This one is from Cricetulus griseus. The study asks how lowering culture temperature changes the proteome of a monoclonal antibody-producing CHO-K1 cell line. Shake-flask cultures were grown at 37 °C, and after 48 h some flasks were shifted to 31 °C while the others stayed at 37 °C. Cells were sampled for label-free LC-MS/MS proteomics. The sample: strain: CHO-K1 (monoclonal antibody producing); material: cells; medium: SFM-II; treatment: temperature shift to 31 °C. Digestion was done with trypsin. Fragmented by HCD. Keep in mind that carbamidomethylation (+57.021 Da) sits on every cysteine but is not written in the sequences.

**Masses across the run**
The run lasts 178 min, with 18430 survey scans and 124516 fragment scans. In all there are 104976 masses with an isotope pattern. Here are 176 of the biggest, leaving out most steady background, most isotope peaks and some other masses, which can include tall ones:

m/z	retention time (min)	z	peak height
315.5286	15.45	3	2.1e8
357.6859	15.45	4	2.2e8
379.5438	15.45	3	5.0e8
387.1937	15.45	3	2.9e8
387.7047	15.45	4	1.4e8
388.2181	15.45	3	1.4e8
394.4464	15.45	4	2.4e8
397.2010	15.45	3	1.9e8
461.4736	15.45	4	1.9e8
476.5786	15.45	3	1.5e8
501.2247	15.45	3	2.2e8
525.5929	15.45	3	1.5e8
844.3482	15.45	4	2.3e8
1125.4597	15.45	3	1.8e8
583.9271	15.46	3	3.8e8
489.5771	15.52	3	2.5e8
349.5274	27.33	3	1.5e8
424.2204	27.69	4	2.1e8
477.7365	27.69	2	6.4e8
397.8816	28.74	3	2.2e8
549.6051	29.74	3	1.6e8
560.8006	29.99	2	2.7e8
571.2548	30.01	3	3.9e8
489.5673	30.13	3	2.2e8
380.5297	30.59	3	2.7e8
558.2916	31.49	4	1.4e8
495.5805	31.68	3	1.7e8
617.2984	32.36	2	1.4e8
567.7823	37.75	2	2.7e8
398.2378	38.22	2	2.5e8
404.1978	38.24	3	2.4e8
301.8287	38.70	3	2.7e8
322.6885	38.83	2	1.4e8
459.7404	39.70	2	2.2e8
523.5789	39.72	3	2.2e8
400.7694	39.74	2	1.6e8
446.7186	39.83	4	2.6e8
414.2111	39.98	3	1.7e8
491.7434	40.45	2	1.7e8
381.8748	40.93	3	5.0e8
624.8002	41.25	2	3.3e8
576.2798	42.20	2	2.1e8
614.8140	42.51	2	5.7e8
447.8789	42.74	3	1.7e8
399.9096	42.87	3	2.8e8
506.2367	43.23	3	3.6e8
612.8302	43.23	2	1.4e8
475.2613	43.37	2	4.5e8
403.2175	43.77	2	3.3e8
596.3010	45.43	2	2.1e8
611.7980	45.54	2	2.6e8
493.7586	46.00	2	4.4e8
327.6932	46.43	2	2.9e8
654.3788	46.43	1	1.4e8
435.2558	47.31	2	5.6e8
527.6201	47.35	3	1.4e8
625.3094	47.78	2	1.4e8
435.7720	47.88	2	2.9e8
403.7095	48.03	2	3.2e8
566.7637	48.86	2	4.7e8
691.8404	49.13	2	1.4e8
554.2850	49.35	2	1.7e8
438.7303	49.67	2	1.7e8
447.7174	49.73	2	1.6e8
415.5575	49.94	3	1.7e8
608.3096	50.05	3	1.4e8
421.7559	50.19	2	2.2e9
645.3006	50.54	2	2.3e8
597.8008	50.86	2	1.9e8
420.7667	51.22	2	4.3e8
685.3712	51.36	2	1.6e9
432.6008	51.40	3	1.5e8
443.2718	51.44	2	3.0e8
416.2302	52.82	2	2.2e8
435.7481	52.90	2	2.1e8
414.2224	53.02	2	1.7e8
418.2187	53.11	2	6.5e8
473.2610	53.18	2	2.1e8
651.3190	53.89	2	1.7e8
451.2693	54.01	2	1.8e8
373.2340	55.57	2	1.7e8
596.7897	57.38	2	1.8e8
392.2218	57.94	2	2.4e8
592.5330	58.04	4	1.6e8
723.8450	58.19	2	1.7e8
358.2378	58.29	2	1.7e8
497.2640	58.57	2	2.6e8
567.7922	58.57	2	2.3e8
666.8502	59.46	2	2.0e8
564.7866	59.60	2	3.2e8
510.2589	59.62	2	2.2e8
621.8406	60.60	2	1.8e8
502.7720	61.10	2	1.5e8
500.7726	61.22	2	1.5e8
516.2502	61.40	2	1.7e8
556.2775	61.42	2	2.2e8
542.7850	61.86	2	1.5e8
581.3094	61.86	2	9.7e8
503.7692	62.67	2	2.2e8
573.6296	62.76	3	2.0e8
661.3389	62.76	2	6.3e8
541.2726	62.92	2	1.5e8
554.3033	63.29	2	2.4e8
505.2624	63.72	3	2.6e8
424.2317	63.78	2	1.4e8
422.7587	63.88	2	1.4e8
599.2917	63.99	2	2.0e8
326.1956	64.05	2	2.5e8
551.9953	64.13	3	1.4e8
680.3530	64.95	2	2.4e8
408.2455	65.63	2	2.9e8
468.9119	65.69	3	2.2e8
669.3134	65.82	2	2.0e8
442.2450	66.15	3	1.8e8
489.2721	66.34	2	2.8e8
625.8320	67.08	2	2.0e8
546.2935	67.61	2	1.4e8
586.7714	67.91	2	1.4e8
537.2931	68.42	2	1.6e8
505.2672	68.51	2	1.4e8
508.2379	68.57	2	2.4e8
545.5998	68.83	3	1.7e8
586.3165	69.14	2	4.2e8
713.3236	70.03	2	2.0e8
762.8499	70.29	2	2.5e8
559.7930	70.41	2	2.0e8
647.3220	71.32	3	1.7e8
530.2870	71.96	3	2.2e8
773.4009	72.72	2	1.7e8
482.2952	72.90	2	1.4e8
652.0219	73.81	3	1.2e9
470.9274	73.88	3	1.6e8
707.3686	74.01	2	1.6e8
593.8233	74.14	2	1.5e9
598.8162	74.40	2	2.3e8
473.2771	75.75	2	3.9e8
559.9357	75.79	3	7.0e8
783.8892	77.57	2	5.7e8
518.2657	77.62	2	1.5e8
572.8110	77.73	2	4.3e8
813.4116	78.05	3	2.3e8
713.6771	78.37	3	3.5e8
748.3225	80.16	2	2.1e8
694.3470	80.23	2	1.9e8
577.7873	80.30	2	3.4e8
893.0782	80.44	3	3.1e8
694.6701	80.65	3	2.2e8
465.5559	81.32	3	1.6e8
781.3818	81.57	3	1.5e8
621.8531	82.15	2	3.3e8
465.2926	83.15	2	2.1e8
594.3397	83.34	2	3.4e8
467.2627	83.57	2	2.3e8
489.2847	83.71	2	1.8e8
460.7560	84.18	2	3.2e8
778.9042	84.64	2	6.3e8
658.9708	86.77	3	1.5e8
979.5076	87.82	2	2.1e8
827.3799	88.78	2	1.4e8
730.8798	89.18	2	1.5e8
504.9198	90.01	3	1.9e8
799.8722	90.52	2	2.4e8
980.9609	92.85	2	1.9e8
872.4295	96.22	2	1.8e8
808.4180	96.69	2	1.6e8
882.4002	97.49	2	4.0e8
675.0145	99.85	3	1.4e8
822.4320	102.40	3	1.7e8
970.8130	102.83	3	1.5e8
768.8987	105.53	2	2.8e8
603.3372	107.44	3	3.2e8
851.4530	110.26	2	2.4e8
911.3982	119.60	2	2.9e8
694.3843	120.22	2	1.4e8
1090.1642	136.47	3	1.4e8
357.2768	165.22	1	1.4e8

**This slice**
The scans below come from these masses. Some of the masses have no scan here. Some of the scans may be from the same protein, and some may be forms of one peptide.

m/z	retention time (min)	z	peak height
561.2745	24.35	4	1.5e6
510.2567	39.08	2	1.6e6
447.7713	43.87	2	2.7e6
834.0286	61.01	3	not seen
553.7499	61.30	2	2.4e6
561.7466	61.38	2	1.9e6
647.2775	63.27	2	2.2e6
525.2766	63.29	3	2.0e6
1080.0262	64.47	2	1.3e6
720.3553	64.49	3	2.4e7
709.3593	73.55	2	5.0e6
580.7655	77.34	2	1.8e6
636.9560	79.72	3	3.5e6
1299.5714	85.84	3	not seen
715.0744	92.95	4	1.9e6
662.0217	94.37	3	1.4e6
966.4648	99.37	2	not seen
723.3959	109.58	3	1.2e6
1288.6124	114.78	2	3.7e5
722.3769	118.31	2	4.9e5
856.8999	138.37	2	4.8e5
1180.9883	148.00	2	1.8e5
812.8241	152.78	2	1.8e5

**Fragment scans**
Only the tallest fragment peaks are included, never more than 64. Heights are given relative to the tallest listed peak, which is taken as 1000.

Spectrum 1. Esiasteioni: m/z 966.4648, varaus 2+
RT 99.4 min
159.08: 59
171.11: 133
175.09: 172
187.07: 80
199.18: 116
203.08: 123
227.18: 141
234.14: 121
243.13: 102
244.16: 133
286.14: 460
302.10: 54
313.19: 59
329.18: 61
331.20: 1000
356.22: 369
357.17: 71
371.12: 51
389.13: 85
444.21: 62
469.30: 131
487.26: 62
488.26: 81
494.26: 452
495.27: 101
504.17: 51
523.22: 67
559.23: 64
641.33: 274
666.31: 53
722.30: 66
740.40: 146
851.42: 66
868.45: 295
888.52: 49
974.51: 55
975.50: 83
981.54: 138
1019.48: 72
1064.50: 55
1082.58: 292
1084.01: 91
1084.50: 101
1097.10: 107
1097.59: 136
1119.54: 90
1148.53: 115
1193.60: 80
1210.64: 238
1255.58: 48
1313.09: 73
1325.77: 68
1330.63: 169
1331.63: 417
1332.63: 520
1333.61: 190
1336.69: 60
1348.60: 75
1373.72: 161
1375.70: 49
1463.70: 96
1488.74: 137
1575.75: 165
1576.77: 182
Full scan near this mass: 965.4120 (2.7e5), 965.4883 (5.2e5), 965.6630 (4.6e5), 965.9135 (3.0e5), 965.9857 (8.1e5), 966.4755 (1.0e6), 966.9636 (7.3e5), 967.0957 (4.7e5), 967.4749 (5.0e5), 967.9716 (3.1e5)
Candidate: GIDASDYQTIQVFYPSK
Assignment confidence: 99%
Ion assignments: 159.08 [internal AS] | 171.11 [b2] | 187.07 [internal DA] | 234.14 [y2] | 286.14 [b3] | 313.19 [y3-H2O] | 329.18 [a4] | 331.20 [y3] | 357.17 [b4] | 389.13 [internal DASD] | 444.21 [b5] | 494.26 [y4] | 559.23 [b6] | 641.33 [y5] | 722.30 [b7] | 740.40 [y6] | 851.42 [y7-NH3] | 868.45 [y7] | 981.54 [y8] | 1082.58 [y9] | 1193.60 [y10-NH3] | 1210.64 [y10] | 1373.72 [y11] | 1488.74 [y12] | 1575.75 [y13] | 1576.77 [y13 isotope]
Looks chimeric with: IIELMPDGSPQIICDTK, 2+, precursor 965.48. Ions: 227.18 [b2] | 356.22 [b3] | 469.30 [b4] | 523.22 [y4] | 1330.63 [y12]

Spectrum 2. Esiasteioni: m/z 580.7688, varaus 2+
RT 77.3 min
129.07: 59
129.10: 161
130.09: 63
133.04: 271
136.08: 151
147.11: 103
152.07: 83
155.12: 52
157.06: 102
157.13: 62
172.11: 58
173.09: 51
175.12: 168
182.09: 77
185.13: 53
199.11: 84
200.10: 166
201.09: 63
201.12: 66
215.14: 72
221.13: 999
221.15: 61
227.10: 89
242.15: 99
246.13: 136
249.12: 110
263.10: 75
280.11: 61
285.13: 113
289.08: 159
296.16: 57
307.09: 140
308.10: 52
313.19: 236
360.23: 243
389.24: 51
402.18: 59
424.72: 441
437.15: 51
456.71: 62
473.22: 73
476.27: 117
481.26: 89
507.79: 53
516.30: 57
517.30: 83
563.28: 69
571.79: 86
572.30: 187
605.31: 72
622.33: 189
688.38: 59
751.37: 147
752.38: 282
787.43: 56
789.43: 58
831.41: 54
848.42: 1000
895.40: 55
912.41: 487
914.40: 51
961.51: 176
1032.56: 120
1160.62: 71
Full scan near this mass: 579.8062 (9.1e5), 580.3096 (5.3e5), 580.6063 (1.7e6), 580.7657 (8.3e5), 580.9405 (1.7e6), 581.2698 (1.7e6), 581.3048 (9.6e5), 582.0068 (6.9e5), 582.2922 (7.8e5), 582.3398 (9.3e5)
Candidate: TFCFESLEK
Assignment confidence: 99%
Ion assignments: 129.10 [y1-H2O] | 130.09 [y1-NH3] | 133.04 [imm C(cam)] | 147.11 [y1] | 221.13 [a2] | 249.12 [b2] | 389.24 [y3] | 437.15 [internal CFE] | 456.71 [y7++] | 476.27 [y4] | 605.31 [y5] | 752.38 [y6] | 912.41 [y7]

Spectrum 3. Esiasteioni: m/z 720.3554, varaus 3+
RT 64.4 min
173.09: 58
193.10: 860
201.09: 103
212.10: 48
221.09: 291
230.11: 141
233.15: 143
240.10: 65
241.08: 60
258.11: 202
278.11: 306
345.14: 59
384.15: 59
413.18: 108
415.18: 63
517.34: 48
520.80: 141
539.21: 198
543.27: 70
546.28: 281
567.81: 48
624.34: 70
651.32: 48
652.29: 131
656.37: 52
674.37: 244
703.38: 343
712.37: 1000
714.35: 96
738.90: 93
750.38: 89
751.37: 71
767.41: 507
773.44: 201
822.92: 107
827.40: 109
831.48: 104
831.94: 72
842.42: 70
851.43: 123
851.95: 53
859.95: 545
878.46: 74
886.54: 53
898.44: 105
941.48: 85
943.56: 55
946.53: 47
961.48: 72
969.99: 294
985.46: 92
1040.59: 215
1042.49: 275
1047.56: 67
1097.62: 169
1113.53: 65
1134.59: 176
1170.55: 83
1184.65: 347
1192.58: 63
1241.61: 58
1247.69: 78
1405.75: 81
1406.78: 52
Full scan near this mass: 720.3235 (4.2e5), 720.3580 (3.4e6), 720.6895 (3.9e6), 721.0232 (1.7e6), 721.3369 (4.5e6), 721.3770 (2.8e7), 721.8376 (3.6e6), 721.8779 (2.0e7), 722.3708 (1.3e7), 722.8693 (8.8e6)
Candidate: GYGYGQGAGTLSTDKGESLGIK
Assignment confidence: 99%
Ion assignments: 193.10 [a2] | 212.10 [internal AGT-H2O] | 221.09 [b2] | 230.11 [internal AGT] | 278.11 [b3] | 384.15 [internal YGY] | 517.34 [y5] | 567.81 [y11++] | 624.34 [y12++] | 703.38 [y14++] | 714.35 [p-H2O+++] | 738.90 [y15++] | 767.41 [y16++] | 822.92 [y17-NH3++] | 831.48 [y8] | 851.43 [y18-NH3++] | 859.95 [y18++] | 941.48 [y19++] | 946.53 [y9] | 961.48 [y20-NH3++] | 969.99 [y20++] | 1047.56 [y10] | 1134.59 [y11] | 1247.69 [y12] | 1405.75 [y14]

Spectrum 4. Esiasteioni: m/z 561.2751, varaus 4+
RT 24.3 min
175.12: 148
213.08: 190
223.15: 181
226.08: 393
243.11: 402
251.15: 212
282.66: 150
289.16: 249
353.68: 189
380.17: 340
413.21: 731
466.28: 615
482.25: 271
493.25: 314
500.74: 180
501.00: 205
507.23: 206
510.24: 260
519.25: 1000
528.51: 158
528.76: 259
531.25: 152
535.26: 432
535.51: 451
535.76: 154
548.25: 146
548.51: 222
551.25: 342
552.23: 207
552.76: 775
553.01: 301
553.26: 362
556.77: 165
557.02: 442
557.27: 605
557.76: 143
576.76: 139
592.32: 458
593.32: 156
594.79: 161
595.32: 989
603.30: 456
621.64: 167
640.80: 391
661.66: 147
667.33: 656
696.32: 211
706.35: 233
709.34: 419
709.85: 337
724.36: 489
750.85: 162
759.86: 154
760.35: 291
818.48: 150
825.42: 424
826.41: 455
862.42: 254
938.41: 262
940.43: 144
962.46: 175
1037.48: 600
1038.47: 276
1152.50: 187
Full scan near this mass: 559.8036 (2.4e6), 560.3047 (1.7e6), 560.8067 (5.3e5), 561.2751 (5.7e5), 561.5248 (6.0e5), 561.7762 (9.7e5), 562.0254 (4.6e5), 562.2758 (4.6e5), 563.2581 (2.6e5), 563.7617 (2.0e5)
Candidate: NQHLVNQQKDPDTEEYRK
Assignment confidence: 99%
Ion assignments: 213.08 [internal DP] | 223.15 [internal HL-CO] | 226.08 [b2-NH3] | 243.11 [b2] | 251.15 [internal HL] | 289.16 [y4-H2O++] | 353.68 [y5-H2O++] | 380.17 [b3] | 413.21 [y6++] | 466.28 [y3] | 493.25 [b4] | 510.24 [y8-H2O++] | 519.25 [y8++] | 556.77 [p-H2O++++] | 557.02 [p-NH3++++] | 557.27 [p-NH3++++ isotope] | 576.76 [y9++] | 592.32 [b5] | 594.79 [b10-NH3++] | 595.32 [y4] | 603.30 [b10++] | 621.64 [y15+++] | 640.80 [y10++] | 667.33 [y16+++] | 696.32 [y11-NH3++] | 706.35 [y5-H2O] | 709.34 [b12++] | 724.36 [y5] | 750.85 [b13-H2O++] | 759.86 [b13++] | 760.35 [y12-NH3++] | 825.42 [y6] | 940.43 [y7] | 962.46 [b8] | 1037.48 [y8] | 1152.50 [y9]

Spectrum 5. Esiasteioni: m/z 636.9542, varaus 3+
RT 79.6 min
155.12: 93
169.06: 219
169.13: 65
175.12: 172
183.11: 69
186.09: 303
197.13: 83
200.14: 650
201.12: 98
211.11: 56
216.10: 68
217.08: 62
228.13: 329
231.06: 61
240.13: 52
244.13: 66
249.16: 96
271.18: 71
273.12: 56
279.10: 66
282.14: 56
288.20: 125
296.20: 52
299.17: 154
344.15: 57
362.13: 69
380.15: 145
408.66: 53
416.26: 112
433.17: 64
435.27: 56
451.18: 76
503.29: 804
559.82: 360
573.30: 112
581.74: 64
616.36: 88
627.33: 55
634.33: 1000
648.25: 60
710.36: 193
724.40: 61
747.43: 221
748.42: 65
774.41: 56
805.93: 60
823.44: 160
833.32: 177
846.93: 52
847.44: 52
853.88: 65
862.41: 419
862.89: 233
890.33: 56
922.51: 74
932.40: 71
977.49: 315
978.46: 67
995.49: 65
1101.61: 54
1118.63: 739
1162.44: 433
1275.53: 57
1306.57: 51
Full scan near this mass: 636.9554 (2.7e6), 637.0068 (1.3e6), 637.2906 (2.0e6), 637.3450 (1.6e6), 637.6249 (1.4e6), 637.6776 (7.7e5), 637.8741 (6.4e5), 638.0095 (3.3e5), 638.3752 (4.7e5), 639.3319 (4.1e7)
Candidate: GQSSDKDDVDDLMSQLR
Assignment confidence: 99%
Ion assignments: 169.06 [b2-NH3] | 175.12 [y1] | 186.09 [b2] | 216.10 [internal QS] | 231.06 [internal DD] | 244.13 [internal DK] | 271.18 [y2-NH3] | 273.12 [b3] | 288.20 [y2] | 344.15 [internal DDL] | 408.66 [b8-NH3++] | 416.26 [y3] | 503.29 [y4] | 581.74 [b11++] | 634.33 [y5] | 747.43 [y6] | 833.32 [b8] | 853.88 [y15-NH3++] | 862.41 [y15++] | 932.40 [b9] | 977.49 [y8] | 1162.44 [b11] | 1275.53 [b12] | 1306.57 [y11]
Looks chimeric with: NLAYDTLPVVIHGNGPTK, 3+, precursor 637.01. Ions: 228.13 [b2] | 299.17 [b3] | 573.30 [y6] | 710.36 [y7] | 823.44 [y8] | 922.51 [y9] | 1118.63 [y11]

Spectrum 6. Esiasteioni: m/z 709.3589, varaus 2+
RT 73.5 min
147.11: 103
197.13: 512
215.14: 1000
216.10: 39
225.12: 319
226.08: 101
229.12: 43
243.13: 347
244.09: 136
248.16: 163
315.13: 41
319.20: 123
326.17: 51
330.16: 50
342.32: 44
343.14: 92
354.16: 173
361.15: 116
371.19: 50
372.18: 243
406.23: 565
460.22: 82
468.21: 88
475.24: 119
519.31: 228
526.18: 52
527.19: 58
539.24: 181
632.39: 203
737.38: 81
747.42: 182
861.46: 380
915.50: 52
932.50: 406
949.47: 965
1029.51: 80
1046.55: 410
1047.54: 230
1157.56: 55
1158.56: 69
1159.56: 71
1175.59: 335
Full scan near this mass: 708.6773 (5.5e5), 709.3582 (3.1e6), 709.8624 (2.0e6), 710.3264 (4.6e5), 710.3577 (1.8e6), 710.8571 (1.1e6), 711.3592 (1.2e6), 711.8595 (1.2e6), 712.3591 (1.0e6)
Candidate: ELENANDLLSATK
Assignment confidence: 99%
Ion assignments: 147.11 [y1] | 215.14 [a2] | 216.10 [internal EN-CO] | 225.12 [b2-H2O] | 226.08 [internal EN-H2O] | 229.12 [internal DL] | 243.13 [b2] | 244.09 [internal EN] | 248.16 [y2] | 315.13 [internal ENA] | 319.20 [y3] | 354.16 [b3-H2O] | 372.18 [b3] | 406.23 [y4] | 468.21 [b4-H2O] | 519.31 [y5] | 539.24 [b5-H2O] | 632.39 [y6] | 747.42 [y7] | 861.46 [y8] | 932.50 [y9] | 1029.51 [y10-NH3] | 1046.55 [y10] | 1158.56 [y11-NH3] | 1159.56 [y11-NH3 isotope] | 1175.59 [y11]

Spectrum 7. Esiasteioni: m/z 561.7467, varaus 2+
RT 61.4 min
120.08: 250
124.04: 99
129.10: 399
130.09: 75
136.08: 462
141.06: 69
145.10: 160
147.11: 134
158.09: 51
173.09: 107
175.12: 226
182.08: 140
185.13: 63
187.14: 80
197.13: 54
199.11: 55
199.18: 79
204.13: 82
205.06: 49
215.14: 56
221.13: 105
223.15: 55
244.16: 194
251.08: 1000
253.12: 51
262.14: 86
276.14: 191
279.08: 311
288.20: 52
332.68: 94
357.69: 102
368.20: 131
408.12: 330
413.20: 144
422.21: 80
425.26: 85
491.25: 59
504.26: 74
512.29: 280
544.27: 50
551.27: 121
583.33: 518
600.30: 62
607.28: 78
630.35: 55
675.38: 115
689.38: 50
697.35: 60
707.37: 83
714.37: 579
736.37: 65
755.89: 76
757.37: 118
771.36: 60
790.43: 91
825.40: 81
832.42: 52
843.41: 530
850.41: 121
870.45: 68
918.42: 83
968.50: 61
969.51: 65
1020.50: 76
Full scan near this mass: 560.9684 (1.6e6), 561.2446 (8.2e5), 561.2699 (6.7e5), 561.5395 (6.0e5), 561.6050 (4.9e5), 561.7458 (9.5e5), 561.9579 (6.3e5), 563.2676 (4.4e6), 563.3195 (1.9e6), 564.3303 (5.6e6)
Candidate: GM[Oxidation]FYNSYPK
Assignment confidence: 90%
Ion assignments: 120.08 [imm F] | 129.10 [y1-H2O] | 130.09 [y1-NH3] | 136.08 [imm Y] | 141.06 [b2-CH4SO] | 147.11 [y1] | 205.06 [b2] | 244.16 [y2] | 771.36 [y6] | 918.42 [y7]

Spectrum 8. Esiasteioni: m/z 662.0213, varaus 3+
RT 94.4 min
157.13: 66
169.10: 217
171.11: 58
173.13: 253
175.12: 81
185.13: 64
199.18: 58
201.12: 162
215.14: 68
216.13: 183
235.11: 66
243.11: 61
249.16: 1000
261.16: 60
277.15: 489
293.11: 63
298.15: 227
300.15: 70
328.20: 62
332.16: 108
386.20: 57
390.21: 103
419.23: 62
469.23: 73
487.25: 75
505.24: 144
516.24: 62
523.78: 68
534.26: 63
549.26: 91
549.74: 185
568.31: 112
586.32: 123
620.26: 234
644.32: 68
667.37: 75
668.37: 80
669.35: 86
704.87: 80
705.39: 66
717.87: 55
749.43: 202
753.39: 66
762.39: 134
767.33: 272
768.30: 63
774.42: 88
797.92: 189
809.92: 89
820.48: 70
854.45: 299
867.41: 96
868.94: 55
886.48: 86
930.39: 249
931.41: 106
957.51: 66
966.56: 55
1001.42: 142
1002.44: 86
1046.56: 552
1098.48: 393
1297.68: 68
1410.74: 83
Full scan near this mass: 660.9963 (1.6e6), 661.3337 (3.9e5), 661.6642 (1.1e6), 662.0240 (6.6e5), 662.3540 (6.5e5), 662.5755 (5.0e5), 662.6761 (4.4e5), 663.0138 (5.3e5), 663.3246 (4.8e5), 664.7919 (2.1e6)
Candidate: YLIADFSKPEAPLQIHAA
Assignment confidence: 90%
Ion assignments: 249.16 [a2] | 277.15 [b2] | 298.15 [y3] | 300.15 [internal IAD] | 523.78 [y10++] | 749.43 [y7] | 753.39 [y14-H2O++] | 762.39 [y14++] | 797.92 [y15++] | 854.45 [y16++] | 1046.56 [y10]

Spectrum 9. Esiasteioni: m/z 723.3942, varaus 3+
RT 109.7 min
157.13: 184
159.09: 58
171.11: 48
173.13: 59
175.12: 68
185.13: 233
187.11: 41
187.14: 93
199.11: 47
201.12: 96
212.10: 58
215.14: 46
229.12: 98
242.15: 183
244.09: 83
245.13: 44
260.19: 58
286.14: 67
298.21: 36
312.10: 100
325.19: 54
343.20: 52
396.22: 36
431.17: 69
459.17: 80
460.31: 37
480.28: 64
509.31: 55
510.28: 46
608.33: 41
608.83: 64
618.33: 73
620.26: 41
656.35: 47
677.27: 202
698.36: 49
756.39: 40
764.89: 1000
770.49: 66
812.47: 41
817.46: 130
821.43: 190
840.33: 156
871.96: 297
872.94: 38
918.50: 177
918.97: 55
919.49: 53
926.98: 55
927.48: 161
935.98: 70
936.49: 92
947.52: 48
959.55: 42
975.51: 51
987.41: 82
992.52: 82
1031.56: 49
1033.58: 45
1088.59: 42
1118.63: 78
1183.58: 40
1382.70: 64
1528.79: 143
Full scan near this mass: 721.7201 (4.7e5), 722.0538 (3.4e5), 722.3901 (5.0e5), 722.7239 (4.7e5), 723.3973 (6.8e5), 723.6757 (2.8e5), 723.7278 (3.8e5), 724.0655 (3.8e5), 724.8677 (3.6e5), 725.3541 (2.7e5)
Candidate: LALQTIPEDLDLRDDSLLK
Assignment confidence: 99%
Ion assignments: 157.13 [a2] | 173.13 [internal SL-CO] | 185.13 [b2] | 187.14 [y3++] | 201.12 [internal SL] | 215.14 [internal TI] | 229.12 [internal DL] | 242.15 [internal LQ] | 260.19 [y2] | 298.21 [b3] | 325.19 [internal LQT-H2O] | 343.20 [internal LQT] | 431.17 [internal DDSL] | 460.31 [y4] | 480.28 [y8++] | 509.31 [b5-H2O] | 756.39 [y13-NH3++] | 764.89 [y13++] | 821.43 [y14++] | 871.96 [y15++] | 926.98 [y16-H2O++] | 927.48 [y16-NH3++] | 935.98 [y16++] | 959.55 [y8] | 992.52 [y17++] | 1528.79 [y13]

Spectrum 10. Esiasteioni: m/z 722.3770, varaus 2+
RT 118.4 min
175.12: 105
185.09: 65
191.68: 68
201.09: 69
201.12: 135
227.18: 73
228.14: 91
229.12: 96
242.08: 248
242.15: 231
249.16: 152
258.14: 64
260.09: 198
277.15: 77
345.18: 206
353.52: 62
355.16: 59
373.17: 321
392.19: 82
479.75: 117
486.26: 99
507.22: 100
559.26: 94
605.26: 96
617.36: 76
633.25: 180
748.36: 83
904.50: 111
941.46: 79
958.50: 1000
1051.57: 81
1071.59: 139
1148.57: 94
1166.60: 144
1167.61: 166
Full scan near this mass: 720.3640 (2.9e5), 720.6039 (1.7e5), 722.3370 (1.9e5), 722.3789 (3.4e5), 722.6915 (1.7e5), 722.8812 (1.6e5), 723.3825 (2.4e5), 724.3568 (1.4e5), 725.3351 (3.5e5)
Candidate: DSGLLPLLQDMNK
Assignment confidence: 90%
Ion assignments: 227.18 [internal LL] | 242.08 [b3-H2O] | 242.15 [internal LQ] | 258.14 [internal SGL] | 260.09 [b3] | 345.18 [a4] | 355.16 [b4-H2O] | 373.17 [b4] | 479.75 [y8++] | 486.26 [b5] | 507.22 [y4] | 748.36 [y6] | 941.46 [y8-NH3] | 958.50 [y8] | 1071.59 [y9]

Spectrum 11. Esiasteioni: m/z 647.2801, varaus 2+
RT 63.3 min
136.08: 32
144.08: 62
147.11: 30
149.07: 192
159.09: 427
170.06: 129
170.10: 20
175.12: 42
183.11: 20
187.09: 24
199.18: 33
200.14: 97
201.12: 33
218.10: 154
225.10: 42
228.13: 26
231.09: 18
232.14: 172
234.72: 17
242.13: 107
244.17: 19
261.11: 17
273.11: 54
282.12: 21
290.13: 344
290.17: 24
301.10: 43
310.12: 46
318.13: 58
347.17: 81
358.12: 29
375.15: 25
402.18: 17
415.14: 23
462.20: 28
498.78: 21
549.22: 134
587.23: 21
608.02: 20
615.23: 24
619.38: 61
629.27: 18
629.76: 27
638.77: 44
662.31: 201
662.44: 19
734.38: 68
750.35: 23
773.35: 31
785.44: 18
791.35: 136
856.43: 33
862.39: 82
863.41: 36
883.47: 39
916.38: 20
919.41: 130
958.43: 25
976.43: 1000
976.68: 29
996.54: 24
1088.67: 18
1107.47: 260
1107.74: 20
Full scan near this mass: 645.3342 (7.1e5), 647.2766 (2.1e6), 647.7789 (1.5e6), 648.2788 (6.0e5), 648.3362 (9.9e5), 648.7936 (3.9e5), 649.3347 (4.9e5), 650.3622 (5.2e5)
Candidate: WMGGAELSDDGR
Assignment confidence: 99%
Ion assignments: 159.09 [imm W] | 175.12 [y1] | 183.11 [internal LS-H2O] | 201.12 [internal LS] | 232.14 [y2] | 290.13 [a2] | 318.13 [b2] | 347.17 [y3] | 375.15 [b3] | 462.20 [y4] | 549.22 [y5] | 638.77 [p-NH3++] | 662.31 [y6] | 773.35 [y7-H2O] | 791.35 [y7] | 862.39 [y8] | 919.41 [y9] | 976.43 [y10] | 1107.47 [y11]

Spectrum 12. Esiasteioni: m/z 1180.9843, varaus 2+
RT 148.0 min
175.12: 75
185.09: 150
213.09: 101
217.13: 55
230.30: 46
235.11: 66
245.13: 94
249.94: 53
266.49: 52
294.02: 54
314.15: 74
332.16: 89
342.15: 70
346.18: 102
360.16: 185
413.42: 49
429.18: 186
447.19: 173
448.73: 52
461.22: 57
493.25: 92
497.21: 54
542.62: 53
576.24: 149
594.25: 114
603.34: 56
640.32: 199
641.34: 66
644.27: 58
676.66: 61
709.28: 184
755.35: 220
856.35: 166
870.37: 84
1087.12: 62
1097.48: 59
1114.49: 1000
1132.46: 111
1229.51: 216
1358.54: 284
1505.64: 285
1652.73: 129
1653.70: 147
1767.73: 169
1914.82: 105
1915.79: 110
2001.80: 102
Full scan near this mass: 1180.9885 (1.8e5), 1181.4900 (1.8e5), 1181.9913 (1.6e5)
Candidate: DPFSFDFFEDPFDDFFGNR
Assignment confidence: 99%
Ion assignments: 175.12 [y1] | 185.09 [a2] | 213.09 [b2] | 217.13 [internal PF-CO] | 235.11 [internal FS] | 245.13 [internal PF] | 332.16 [a3] | 342.15 [b3-H2O] | 346.18 [y3] | 360.16 [b3] | 429.18 [b4-H2O] | 447.19 [b4] | 493.25 [y4] | 497.21 [internal FSFD] | 576.24 [b5-H2O] | 594.25 [b5] | 640.32 [y5] | 709.28 [b6] | 755.35 [y6] | 856.35 [b7] | 870.37 [y7] | 1097.48 [y9-NH3] | 1114.49 [y9] | 1132.46 [b9] | 1229.51 [y10] | 1358.54 [y11] | 1505.64 [y12] | 1652.73 [y13] | 1767.73 [y14] | 1914.82 [y15] | 2001.80 [y16]

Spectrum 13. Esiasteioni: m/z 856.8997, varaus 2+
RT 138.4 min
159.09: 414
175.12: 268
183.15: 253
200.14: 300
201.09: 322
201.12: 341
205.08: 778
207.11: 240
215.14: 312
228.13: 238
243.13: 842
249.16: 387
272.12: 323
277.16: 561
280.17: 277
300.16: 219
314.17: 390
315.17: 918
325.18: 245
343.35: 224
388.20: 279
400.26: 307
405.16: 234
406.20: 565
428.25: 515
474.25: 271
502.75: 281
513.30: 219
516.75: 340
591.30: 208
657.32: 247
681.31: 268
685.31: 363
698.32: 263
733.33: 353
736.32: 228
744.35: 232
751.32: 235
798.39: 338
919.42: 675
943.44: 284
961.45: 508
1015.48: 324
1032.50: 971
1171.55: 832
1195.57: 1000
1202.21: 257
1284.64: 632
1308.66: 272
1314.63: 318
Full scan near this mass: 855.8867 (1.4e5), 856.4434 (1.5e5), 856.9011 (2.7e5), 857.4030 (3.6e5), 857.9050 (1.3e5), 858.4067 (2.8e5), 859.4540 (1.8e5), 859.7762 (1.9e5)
Candidate: FSPLCQWLYLEAAD
Assignment confidence: 90%
Ion assignments: 159.09 [imm W] | 205.08 [y2] | 207.11 [a2] | 272.12 [internal EAA] | 314.17 [internal LEA] | 405.16 [y4] | 406.20 [internal YLE] | 591.30 [internal QWLY] | 681.31 [y6] | 685.31 [internal PLCQW] | 733.33 [b6] | 919.42 [b7] | 1015.48 [b8-NH3] | 1032.50 [b8] | 1195.57 [b9] | 1308.66 [b10]

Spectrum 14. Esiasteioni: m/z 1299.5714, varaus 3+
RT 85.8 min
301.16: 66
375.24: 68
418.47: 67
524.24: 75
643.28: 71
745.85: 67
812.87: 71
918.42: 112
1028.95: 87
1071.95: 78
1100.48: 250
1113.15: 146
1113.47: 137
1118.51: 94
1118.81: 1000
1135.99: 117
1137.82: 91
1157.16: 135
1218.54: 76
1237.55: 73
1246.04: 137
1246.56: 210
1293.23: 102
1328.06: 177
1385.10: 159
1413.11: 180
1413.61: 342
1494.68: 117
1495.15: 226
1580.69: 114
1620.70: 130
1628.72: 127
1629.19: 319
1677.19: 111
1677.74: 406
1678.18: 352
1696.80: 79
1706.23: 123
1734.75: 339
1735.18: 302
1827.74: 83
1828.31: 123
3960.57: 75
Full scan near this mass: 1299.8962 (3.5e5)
Candidate: AGLGEGGPPGNYGN[Deamidated]YGYAGSGYNACEEENDRLTESLR isolated at M+1
Assignment confidence: 75%
Also possible: AGLGEGGPPGN[Deamidated]YGNYGYAGSGYNACEEENDRLTESLR isolated at M+1 (10%); something unlisted (15%)
Ion assignments for the first candidate: 375.24 [y3] | 524.24 [b7-H2O] | 745.85 [y12++] | 918.42 [y15++] | 1100.48 [y19++] | 1135.99 [y20++] | 1237.55 [y22-NH3++] | 1246.04 [y22++] | 1293.23 [p-H2O+++] | 1385.10 [y24++] | 1413.61 [y25++] | 1495.15 [y26++] | 1580.69 [y28++] | 1620.70 [y29-NH3++] | 1629.19 [y29++] | 1677.74 [y30++] | 1706.23 [y31++] | 1734.75 [y32++] | 1827.74 [y34++]

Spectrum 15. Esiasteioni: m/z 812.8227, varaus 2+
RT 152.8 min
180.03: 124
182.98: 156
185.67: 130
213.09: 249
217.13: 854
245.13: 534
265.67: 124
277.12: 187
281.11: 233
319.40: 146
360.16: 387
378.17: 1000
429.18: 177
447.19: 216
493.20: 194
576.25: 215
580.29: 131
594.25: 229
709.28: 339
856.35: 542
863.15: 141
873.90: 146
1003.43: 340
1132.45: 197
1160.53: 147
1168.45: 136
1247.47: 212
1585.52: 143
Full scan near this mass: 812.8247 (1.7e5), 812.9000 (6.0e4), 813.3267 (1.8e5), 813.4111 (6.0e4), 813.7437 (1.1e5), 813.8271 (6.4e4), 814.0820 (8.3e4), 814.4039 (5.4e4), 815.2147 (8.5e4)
Compared with scan 12, this peptide measures about 736.32 Da lighter. Shared peaks include that scan's b2, b3, b4, b5, b6, b7 and b9. Shifted by that mass: that scan's y9 to 378.17 (y3 here), y10 to 493.20 (y4 here).
Candidate: DPFSFDFFEDPFD
Assignment confidence: 99%
Ion assignments: 213.09 [b2] | 217.13 [internal PF-CO] | 245.13 [internal PF] | 281.11 [y2] | 360.16 [b3] | 378.17 [y3] | 429.18 [b4-H2O] | 447.19 [b4] | 493.20 [y4] | 576.25 [b5-H2O] | 594.25 [b5] | 709.28 [b6] | 856.35 [b7] | 1003.43 [b8] | 1132.45 [b9] | 1247.47 [b10]

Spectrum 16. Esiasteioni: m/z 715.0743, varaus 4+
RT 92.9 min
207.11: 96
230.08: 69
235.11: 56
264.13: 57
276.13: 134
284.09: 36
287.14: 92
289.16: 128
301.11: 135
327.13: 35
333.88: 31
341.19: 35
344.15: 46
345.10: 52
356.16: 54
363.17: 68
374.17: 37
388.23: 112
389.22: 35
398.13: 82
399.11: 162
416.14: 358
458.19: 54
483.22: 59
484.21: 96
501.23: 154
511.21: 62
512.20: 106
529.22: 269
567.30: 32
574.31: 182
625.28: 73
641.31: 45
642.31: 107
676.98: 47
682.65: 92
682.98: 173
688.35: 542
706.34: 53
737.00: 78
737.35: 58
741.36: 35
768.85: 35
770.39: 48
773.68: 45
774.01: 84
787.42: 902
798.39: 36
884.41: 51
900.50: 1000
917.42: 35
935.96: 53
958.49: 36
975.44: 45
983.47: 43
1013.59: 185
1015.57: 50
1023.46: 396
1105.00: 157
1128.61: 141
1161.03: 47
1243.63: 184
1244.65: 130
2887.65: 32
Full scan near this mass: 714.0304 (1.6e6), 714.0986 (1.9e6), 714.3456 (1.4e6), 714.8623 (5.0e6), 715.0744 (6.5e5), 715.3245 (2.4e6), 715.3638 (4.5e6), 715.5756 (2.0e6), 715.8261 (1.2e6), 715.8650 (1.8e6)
Candidate: [Acetyl]-MLSFQYPDVYRDETSVQDYHGHK
Assignment confidence: 90%
Ion assignments: 287.14 [b2] | 341.19 [y3] | 356.16 [b3-H2O] | 374.17 [b3] | 641.31 [y5] | 682.65 [y17+++] | 682.98 [y17+++ isotope] | 737.00 [y18+++] | 917.42 [y15++] | 983.47 [y8] | 1023.46 [y17++] | 1105.00 [y18++]
Looks chimeric with: ANDDIIVNWVNR, 2+, precursor 714.86. Ions: 289.16 [y2] | 301.11 [b3] | 388.23 [y3] | 416.14 [b4] | 529.22 [b5] | 574.31 [y4] | 642.31 [b6] | 688.35 [y5] | 787.42 [y6] | 900.50 [y7] | 1013.59 [y8] | 1128.61 [y9] | 1243.63 [y10]

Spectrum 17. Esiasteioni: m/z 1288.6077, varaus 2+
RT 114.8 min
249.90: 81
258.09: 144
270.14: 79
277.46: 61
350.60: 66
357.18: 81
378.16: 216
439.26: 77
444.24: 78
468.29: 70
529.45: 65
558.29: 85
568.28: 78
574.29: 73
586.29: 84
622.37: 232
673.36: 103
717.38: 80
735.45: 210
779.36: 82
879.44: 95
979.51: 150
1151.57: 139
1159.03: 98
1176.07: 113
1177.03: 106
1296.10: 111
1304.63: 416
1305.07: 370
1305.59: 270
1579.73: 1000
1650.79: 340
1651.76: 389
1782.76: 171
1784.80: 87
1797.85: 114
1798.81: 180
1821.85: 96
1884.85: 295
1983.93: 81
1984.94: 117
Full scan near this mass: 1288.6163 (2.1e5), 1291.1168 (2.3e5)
Candidate: YVDLTVSFAPDTDGDEDLPGPPVR isolated at M+1
Assignment confidence: 90%
Ion assignments: 378.16 [b3] | 468.29 [y4] | 574.29 [b5-H2O] | 622.37 [y6] | 673.36 [b6-H2O] | 735.45 [y7] | 979.51 [y9] | 1151.57 [y11] | 1579.73 [y15] | 1650.79 [y16] | 1797.85 [y17] | 1884.85 [y18] | 1983.93 [y19] | 1984.94 [y19 isotope]

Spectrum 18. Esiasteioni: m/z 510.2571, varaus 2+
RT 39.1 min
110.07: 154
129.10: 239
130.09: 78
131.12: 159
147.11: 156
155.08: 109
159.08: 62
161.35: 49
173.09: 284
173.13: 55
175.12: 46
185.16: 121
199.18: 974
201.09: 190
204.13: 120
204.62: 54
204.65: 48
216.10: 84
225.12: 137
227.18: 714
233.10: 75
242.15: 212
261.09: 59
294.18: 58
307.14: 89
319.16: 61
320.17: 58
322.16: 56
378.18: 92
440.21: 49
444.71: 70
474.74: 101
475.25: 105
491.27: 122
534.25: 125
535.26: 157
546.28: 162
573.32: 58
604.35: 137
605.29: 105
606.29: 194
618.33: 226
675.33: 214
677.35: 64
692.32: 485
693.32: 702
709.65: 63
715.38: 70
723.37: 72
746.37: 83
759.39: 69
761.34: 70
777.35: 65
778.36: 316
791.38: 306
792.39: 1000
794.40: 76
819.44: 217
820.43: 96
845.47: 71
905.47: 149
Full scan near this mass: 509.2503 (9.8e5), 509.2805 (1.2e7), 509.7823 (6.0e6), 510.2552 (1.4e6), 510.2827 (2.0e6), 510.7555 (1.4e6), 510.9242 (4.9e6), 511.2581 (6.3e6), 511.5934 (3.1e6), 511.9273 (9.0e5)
Candidate: AESQLLACK
Assignment confidence: 90%
Ion assignments: 129.10 [y1-H2O] | 130.09 [y1-NH3] | 147.11 [y1] | 173.09 [a2] | 201.09 [b2] | 307.14 [y2] | 378.18 [y3] | 474.74 [y8++] | 491.27 [y4] | 604.35 [y5] | 715.38 [y6-NH3] | 819.44 [y7]

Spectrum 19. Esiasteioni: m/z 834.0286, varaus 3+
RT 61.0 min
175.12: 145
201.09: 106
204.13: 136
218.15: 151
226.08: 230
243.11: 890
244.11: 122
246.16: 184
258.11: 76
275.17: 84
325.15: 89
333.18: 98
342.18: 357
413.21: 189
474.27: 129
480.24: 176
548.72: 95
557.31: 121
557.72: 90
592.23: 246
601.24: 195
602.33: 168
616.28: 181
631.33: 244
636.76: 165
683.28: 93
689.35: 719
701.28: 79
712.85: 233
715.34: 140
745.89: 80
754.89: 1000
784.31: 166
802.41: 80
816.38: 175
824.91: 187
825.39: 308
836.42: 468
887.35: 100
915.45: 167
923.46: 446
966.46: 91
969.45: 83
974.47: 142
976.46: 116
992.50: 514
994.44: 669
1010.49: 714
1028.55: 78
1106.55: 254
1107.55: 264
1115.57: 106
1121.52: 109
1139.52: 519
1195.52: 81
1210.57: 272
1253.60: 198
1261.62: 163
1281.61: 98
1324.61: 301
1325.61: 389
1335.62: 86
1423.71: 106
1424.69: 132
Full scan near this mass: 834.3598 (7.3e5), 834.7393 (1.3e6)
Candidate: AADSQNNGEGSTSAAESSFSQEVAR
Assignment confidence: 99%
Ion assignments: 175.12 [y1] | 246.16 [y2] | 258.11 [b3] | 474.27 [y4] | 602.33 [y5] | 683.28 [b7-H2O] | 689.35 [y6] | 701.28 [b7] | 836.42 [y7] | 887.35 [b9] | 923.46 [y8] | 1010.49 [y9] | 1121.52 [y10-H2O] | 1139.52 [y10] | 1210.57 [y11] | 1281.61 [y12]
Looks chimeric with: TEGHEETPLPPAQSLTQEGGPAAGK, 3+, precursor 834.74. Ions: 204.13 [y2] | 275.17 [y3] | 557.31 [y7] | 784.31 [b7] | 915.45 [y10] | 1115.57 [y12]

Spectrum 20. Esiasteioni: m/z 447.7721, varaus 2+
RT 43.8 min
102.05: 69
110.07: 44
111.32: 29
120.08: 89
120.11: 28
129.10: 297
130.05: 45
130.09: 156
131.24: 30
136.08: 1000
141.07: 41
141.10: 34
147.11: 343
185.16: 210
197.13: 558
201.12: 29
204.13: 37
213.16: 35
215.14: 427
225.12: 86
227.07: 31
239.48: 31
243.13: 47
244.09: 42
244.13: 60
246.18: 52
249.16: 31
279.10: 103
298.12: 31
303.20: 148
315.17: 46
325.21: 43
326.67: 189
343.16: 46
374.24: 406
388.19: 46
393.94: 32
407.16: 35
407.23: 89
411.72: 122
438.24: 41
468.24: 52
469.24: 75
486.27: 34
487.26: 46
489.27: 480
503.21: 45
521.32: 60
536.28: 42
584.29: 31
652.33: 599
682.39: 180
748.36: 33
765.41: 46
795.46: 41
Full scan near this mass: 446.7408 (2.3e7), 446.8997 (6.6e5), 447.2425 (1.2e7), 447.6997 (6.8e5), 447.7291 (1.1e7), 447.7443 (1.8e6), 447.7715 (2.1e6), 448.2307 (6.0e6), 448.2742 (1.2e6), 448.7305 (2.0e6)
Candidate: VPNPIAGVK
Assignment confidence: 99%
Ion assignments: 129.10 [y1-H2O] | 130.09 [y1-NH3] | 147.11 [y1] | 197.13 [b2] | 246.18 [y2] | 303.20 [y3] | 374.24 [y4] | 521.32 [b5] | 795.46 [y8]

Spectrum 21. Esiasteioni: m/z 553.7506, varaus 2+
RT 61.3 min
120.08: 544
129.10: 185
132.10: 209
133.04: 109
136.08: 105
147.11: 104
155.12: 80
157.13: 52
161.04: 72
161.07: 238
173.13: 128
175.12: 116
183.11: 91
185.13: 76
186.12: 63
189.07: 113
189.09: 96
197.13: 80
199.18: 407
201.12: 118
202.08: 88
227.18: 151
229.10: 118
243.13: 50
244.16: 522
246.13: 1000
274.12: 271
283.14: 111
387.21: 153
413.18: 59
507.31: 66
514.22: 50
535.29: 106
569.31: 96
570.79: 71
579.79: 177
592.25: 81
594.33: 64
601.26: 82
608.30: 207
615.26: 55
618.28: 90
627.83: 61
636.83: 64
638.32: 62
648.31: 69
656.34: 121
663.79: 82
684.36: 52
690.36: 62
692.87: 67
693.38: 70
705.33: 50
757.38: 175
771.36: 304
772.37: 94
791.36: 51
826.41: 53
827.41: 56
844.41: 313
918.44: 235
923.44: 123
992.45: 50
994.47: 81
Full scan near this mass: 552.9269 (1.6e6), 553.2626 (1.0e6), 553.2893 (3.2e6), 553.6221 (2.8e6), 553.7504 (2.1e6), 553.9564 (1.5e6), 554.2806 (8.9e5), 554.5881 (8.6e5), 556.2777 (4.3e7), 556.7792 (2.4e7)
Against scan 7, this peptide measures about 15.99 Da lighter. Recurring here: scan 7's y1, y2, y6 and y7. Shifted by that mass: scan 7's b2 to 189.07.
Candidate: GMFYNSYPK
Assignment confidence: 99%
Ion assignments: 120.08 [imm F] | 129.10 [y1-H2O] | 136.08 [imm Y] | 147.11 [y1] | 161.07 [a2] | 189.07 [b2] | 244.16 [y2] | 608.30 [y5] | 771.36 [y6] | 918.44 [y7]
Looks chimeric with: CILLSNLSTSSHTPK, 3+, precursor 553.29. Ions: 274.12 [b2] | 387.21 [b3] | 569.31 [y5] | 656.34 [y6] | 757.38 [y7] | 844.41 [y8]

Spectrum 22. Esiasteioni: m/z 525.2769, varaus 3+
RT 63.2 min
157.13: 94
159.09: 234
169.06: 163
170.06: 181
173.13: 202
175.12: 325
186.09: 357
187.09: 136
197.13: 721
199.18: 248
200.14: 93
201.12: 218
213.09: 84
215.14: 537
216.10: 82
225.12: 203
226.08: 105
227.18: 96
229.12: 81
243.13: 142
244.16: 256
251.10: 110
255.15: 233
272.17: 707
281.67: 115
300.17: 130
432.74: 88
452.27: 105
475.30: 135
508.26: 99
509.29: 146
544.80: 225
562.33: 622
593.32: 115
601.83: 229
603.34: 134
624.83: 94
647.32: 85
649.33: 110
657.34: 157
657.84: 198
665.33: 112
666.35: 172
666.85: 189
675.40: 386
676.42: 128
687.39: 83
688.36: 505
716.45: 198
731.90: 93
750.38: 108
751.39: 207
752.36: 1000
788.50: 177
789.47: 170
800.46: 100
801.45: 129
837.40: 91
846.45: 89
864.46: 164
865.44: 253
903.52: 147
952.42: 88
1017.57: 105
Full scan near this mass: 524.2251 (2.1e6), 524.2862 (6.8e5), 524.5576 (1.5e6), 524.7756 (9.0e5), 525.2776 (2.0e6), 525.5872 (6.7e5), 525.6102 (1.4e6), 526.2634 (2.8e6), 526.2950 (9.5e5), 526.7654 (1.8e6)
Compared with scan 6, this peptide measures about 156.11 Da heavier. Shared peaks include that scan's b2. Shifted by that mass: that scan's y3 to 475.30 (y4 here), y4 to 562.33 (y5 here), y6 to 788.50 (y7 here), y7 to 903.52 (y8 here), y8 to 1017.57 (y9 here).
Candidate: ELENANDLLSATKR
Assignment confidence: 99%
Ion assignments: 175.12 [y1] | 215.14 [a2] | 225.12 [b2-H2O] | 243.13 [b2] | 281.67 [y5++] | 452.27 [y8++] | 475.30 [y4] | 509.29 [y9++] | 544.80 [y10++] | 562.33 [y5] | 593.32 [y11-NH3++] | 601.83 [y11++] | 657.34 [y12-H2O++] | 657.84 [y12-NH3++] | 666.35 [y12++] | 666.85 [y12++ isotope] | 788.50 [y7] | 903.52 [y8] | 1017.57 [y9]
Looks chimeric with: WISIM[Oxidation]TER, 2+, precursor 526.26. Ions: 300.17 [b2] | 647.32 [b5] | 665.33 [y5] | 752.36 [y6] | 865.44 [y7]

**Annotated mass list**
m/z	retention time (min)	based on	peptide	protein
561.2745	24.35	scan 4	NQHLVNQQKDPDTEEYRK	Tpr
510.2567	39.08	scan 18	AESQLLACK	Tpr
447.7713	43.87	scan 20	VPNPIAGVK	Papola
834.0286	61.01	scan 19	AADSQNNGEGSTSAAESSFSQEVAR	Tpr
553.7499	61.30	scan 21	GMFYNSYPK	Prep
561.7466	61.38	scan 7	GM[Oxidation]FYNSYPK	Prep
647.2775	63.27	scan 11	WMGGAELSDDGR	Prep
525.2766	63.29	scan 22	ELENANDLLSATKR	Tpr
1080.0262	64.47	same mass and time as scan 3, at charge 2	GYGYGQGAGTLSTDKGESLGIK	Csrp1
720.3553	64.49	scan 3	GYGYGQGAGTLSTDKGESLGIK	Csrp1
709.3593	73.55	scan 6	ELENANDLLSATK	Tpr
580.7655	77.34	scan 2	TFCFESLEK	Uba6
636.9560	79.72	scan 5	GQSSDKDDVDDLMSQLR	Tpr
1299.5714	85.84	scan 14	AGLGEGGPPGNYGN[Deamidated]YGYAGSGYNACEEENDRLTESLR isolated at M+1 (uncertain)	BET1 homolog (G3GXI6)
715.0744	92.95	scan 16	[Acetyl]-MLSFQYPDVYRDETSVQDYHGHK	Prep
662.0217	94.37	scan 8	YLIADFSKPEAPLQIHAA	Uba6
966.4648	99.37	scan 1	GIDASDYQTIQVFYPSK	a variant or close relative of Prep
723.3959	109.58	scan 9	LALQTIPEDLDLRDDSLLK	Papola
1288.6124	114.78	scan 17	YVDLTVSFAPDTDGDEDLPGPPVR isolated at M+1	Uba6
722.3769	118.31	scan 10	DSGLLPLLQDMNK	Shc1
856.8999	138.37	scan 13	FSPLCQWLYLEAAD	Uba6
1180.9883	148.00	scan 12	DPFSFDFFEDPFDDFFGNR	DnaJ homolog subfamily B member 6 (A0A9J7H5T8)
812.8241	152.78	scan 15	DPFSFDFFEDPFD	DnaJ homolog subfamily B member 6 (A0A9J7H5T8)

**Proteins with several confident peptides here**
- Scans 1, 7, 11, 16 and 21: 4 peptides of Prolyl endopeptidase (Prep, A0A9J7FDP9) or of its close relatives.
- Scans 2, 8, 13 and 17: 4 peptides of Ubiquitin-like modifier-activating enzyme 6 (Uba6, A0A8C2LMY7). These scans cover residues 296-304, 311-328, 410-423 and 1021-1044 of its 1053 residues.
- Scans 4, 5, 6, 18, 19 and 22: 6 peptides of Nucleoprotein TPR (Tpr, A0A8C2MUJ2). These scans cover residues 422-435, 996-1012, 1190-1198, 1409-1426 and 2099-2123 of its 2431 residues.
- Scans 9 and 20: 2 peptides of Poly(A) polymerase (Papola, A0A9J7GYZ5). These scans cover residues 176-194 and 639-647 of its 742 residues.
- Scans 12 and 15: 2 peptides of DnaJ homolog subfamily B member 6 (LOC100758507, A0A9J7H5T8). These scans cover residues 108-126 of its 364 residues.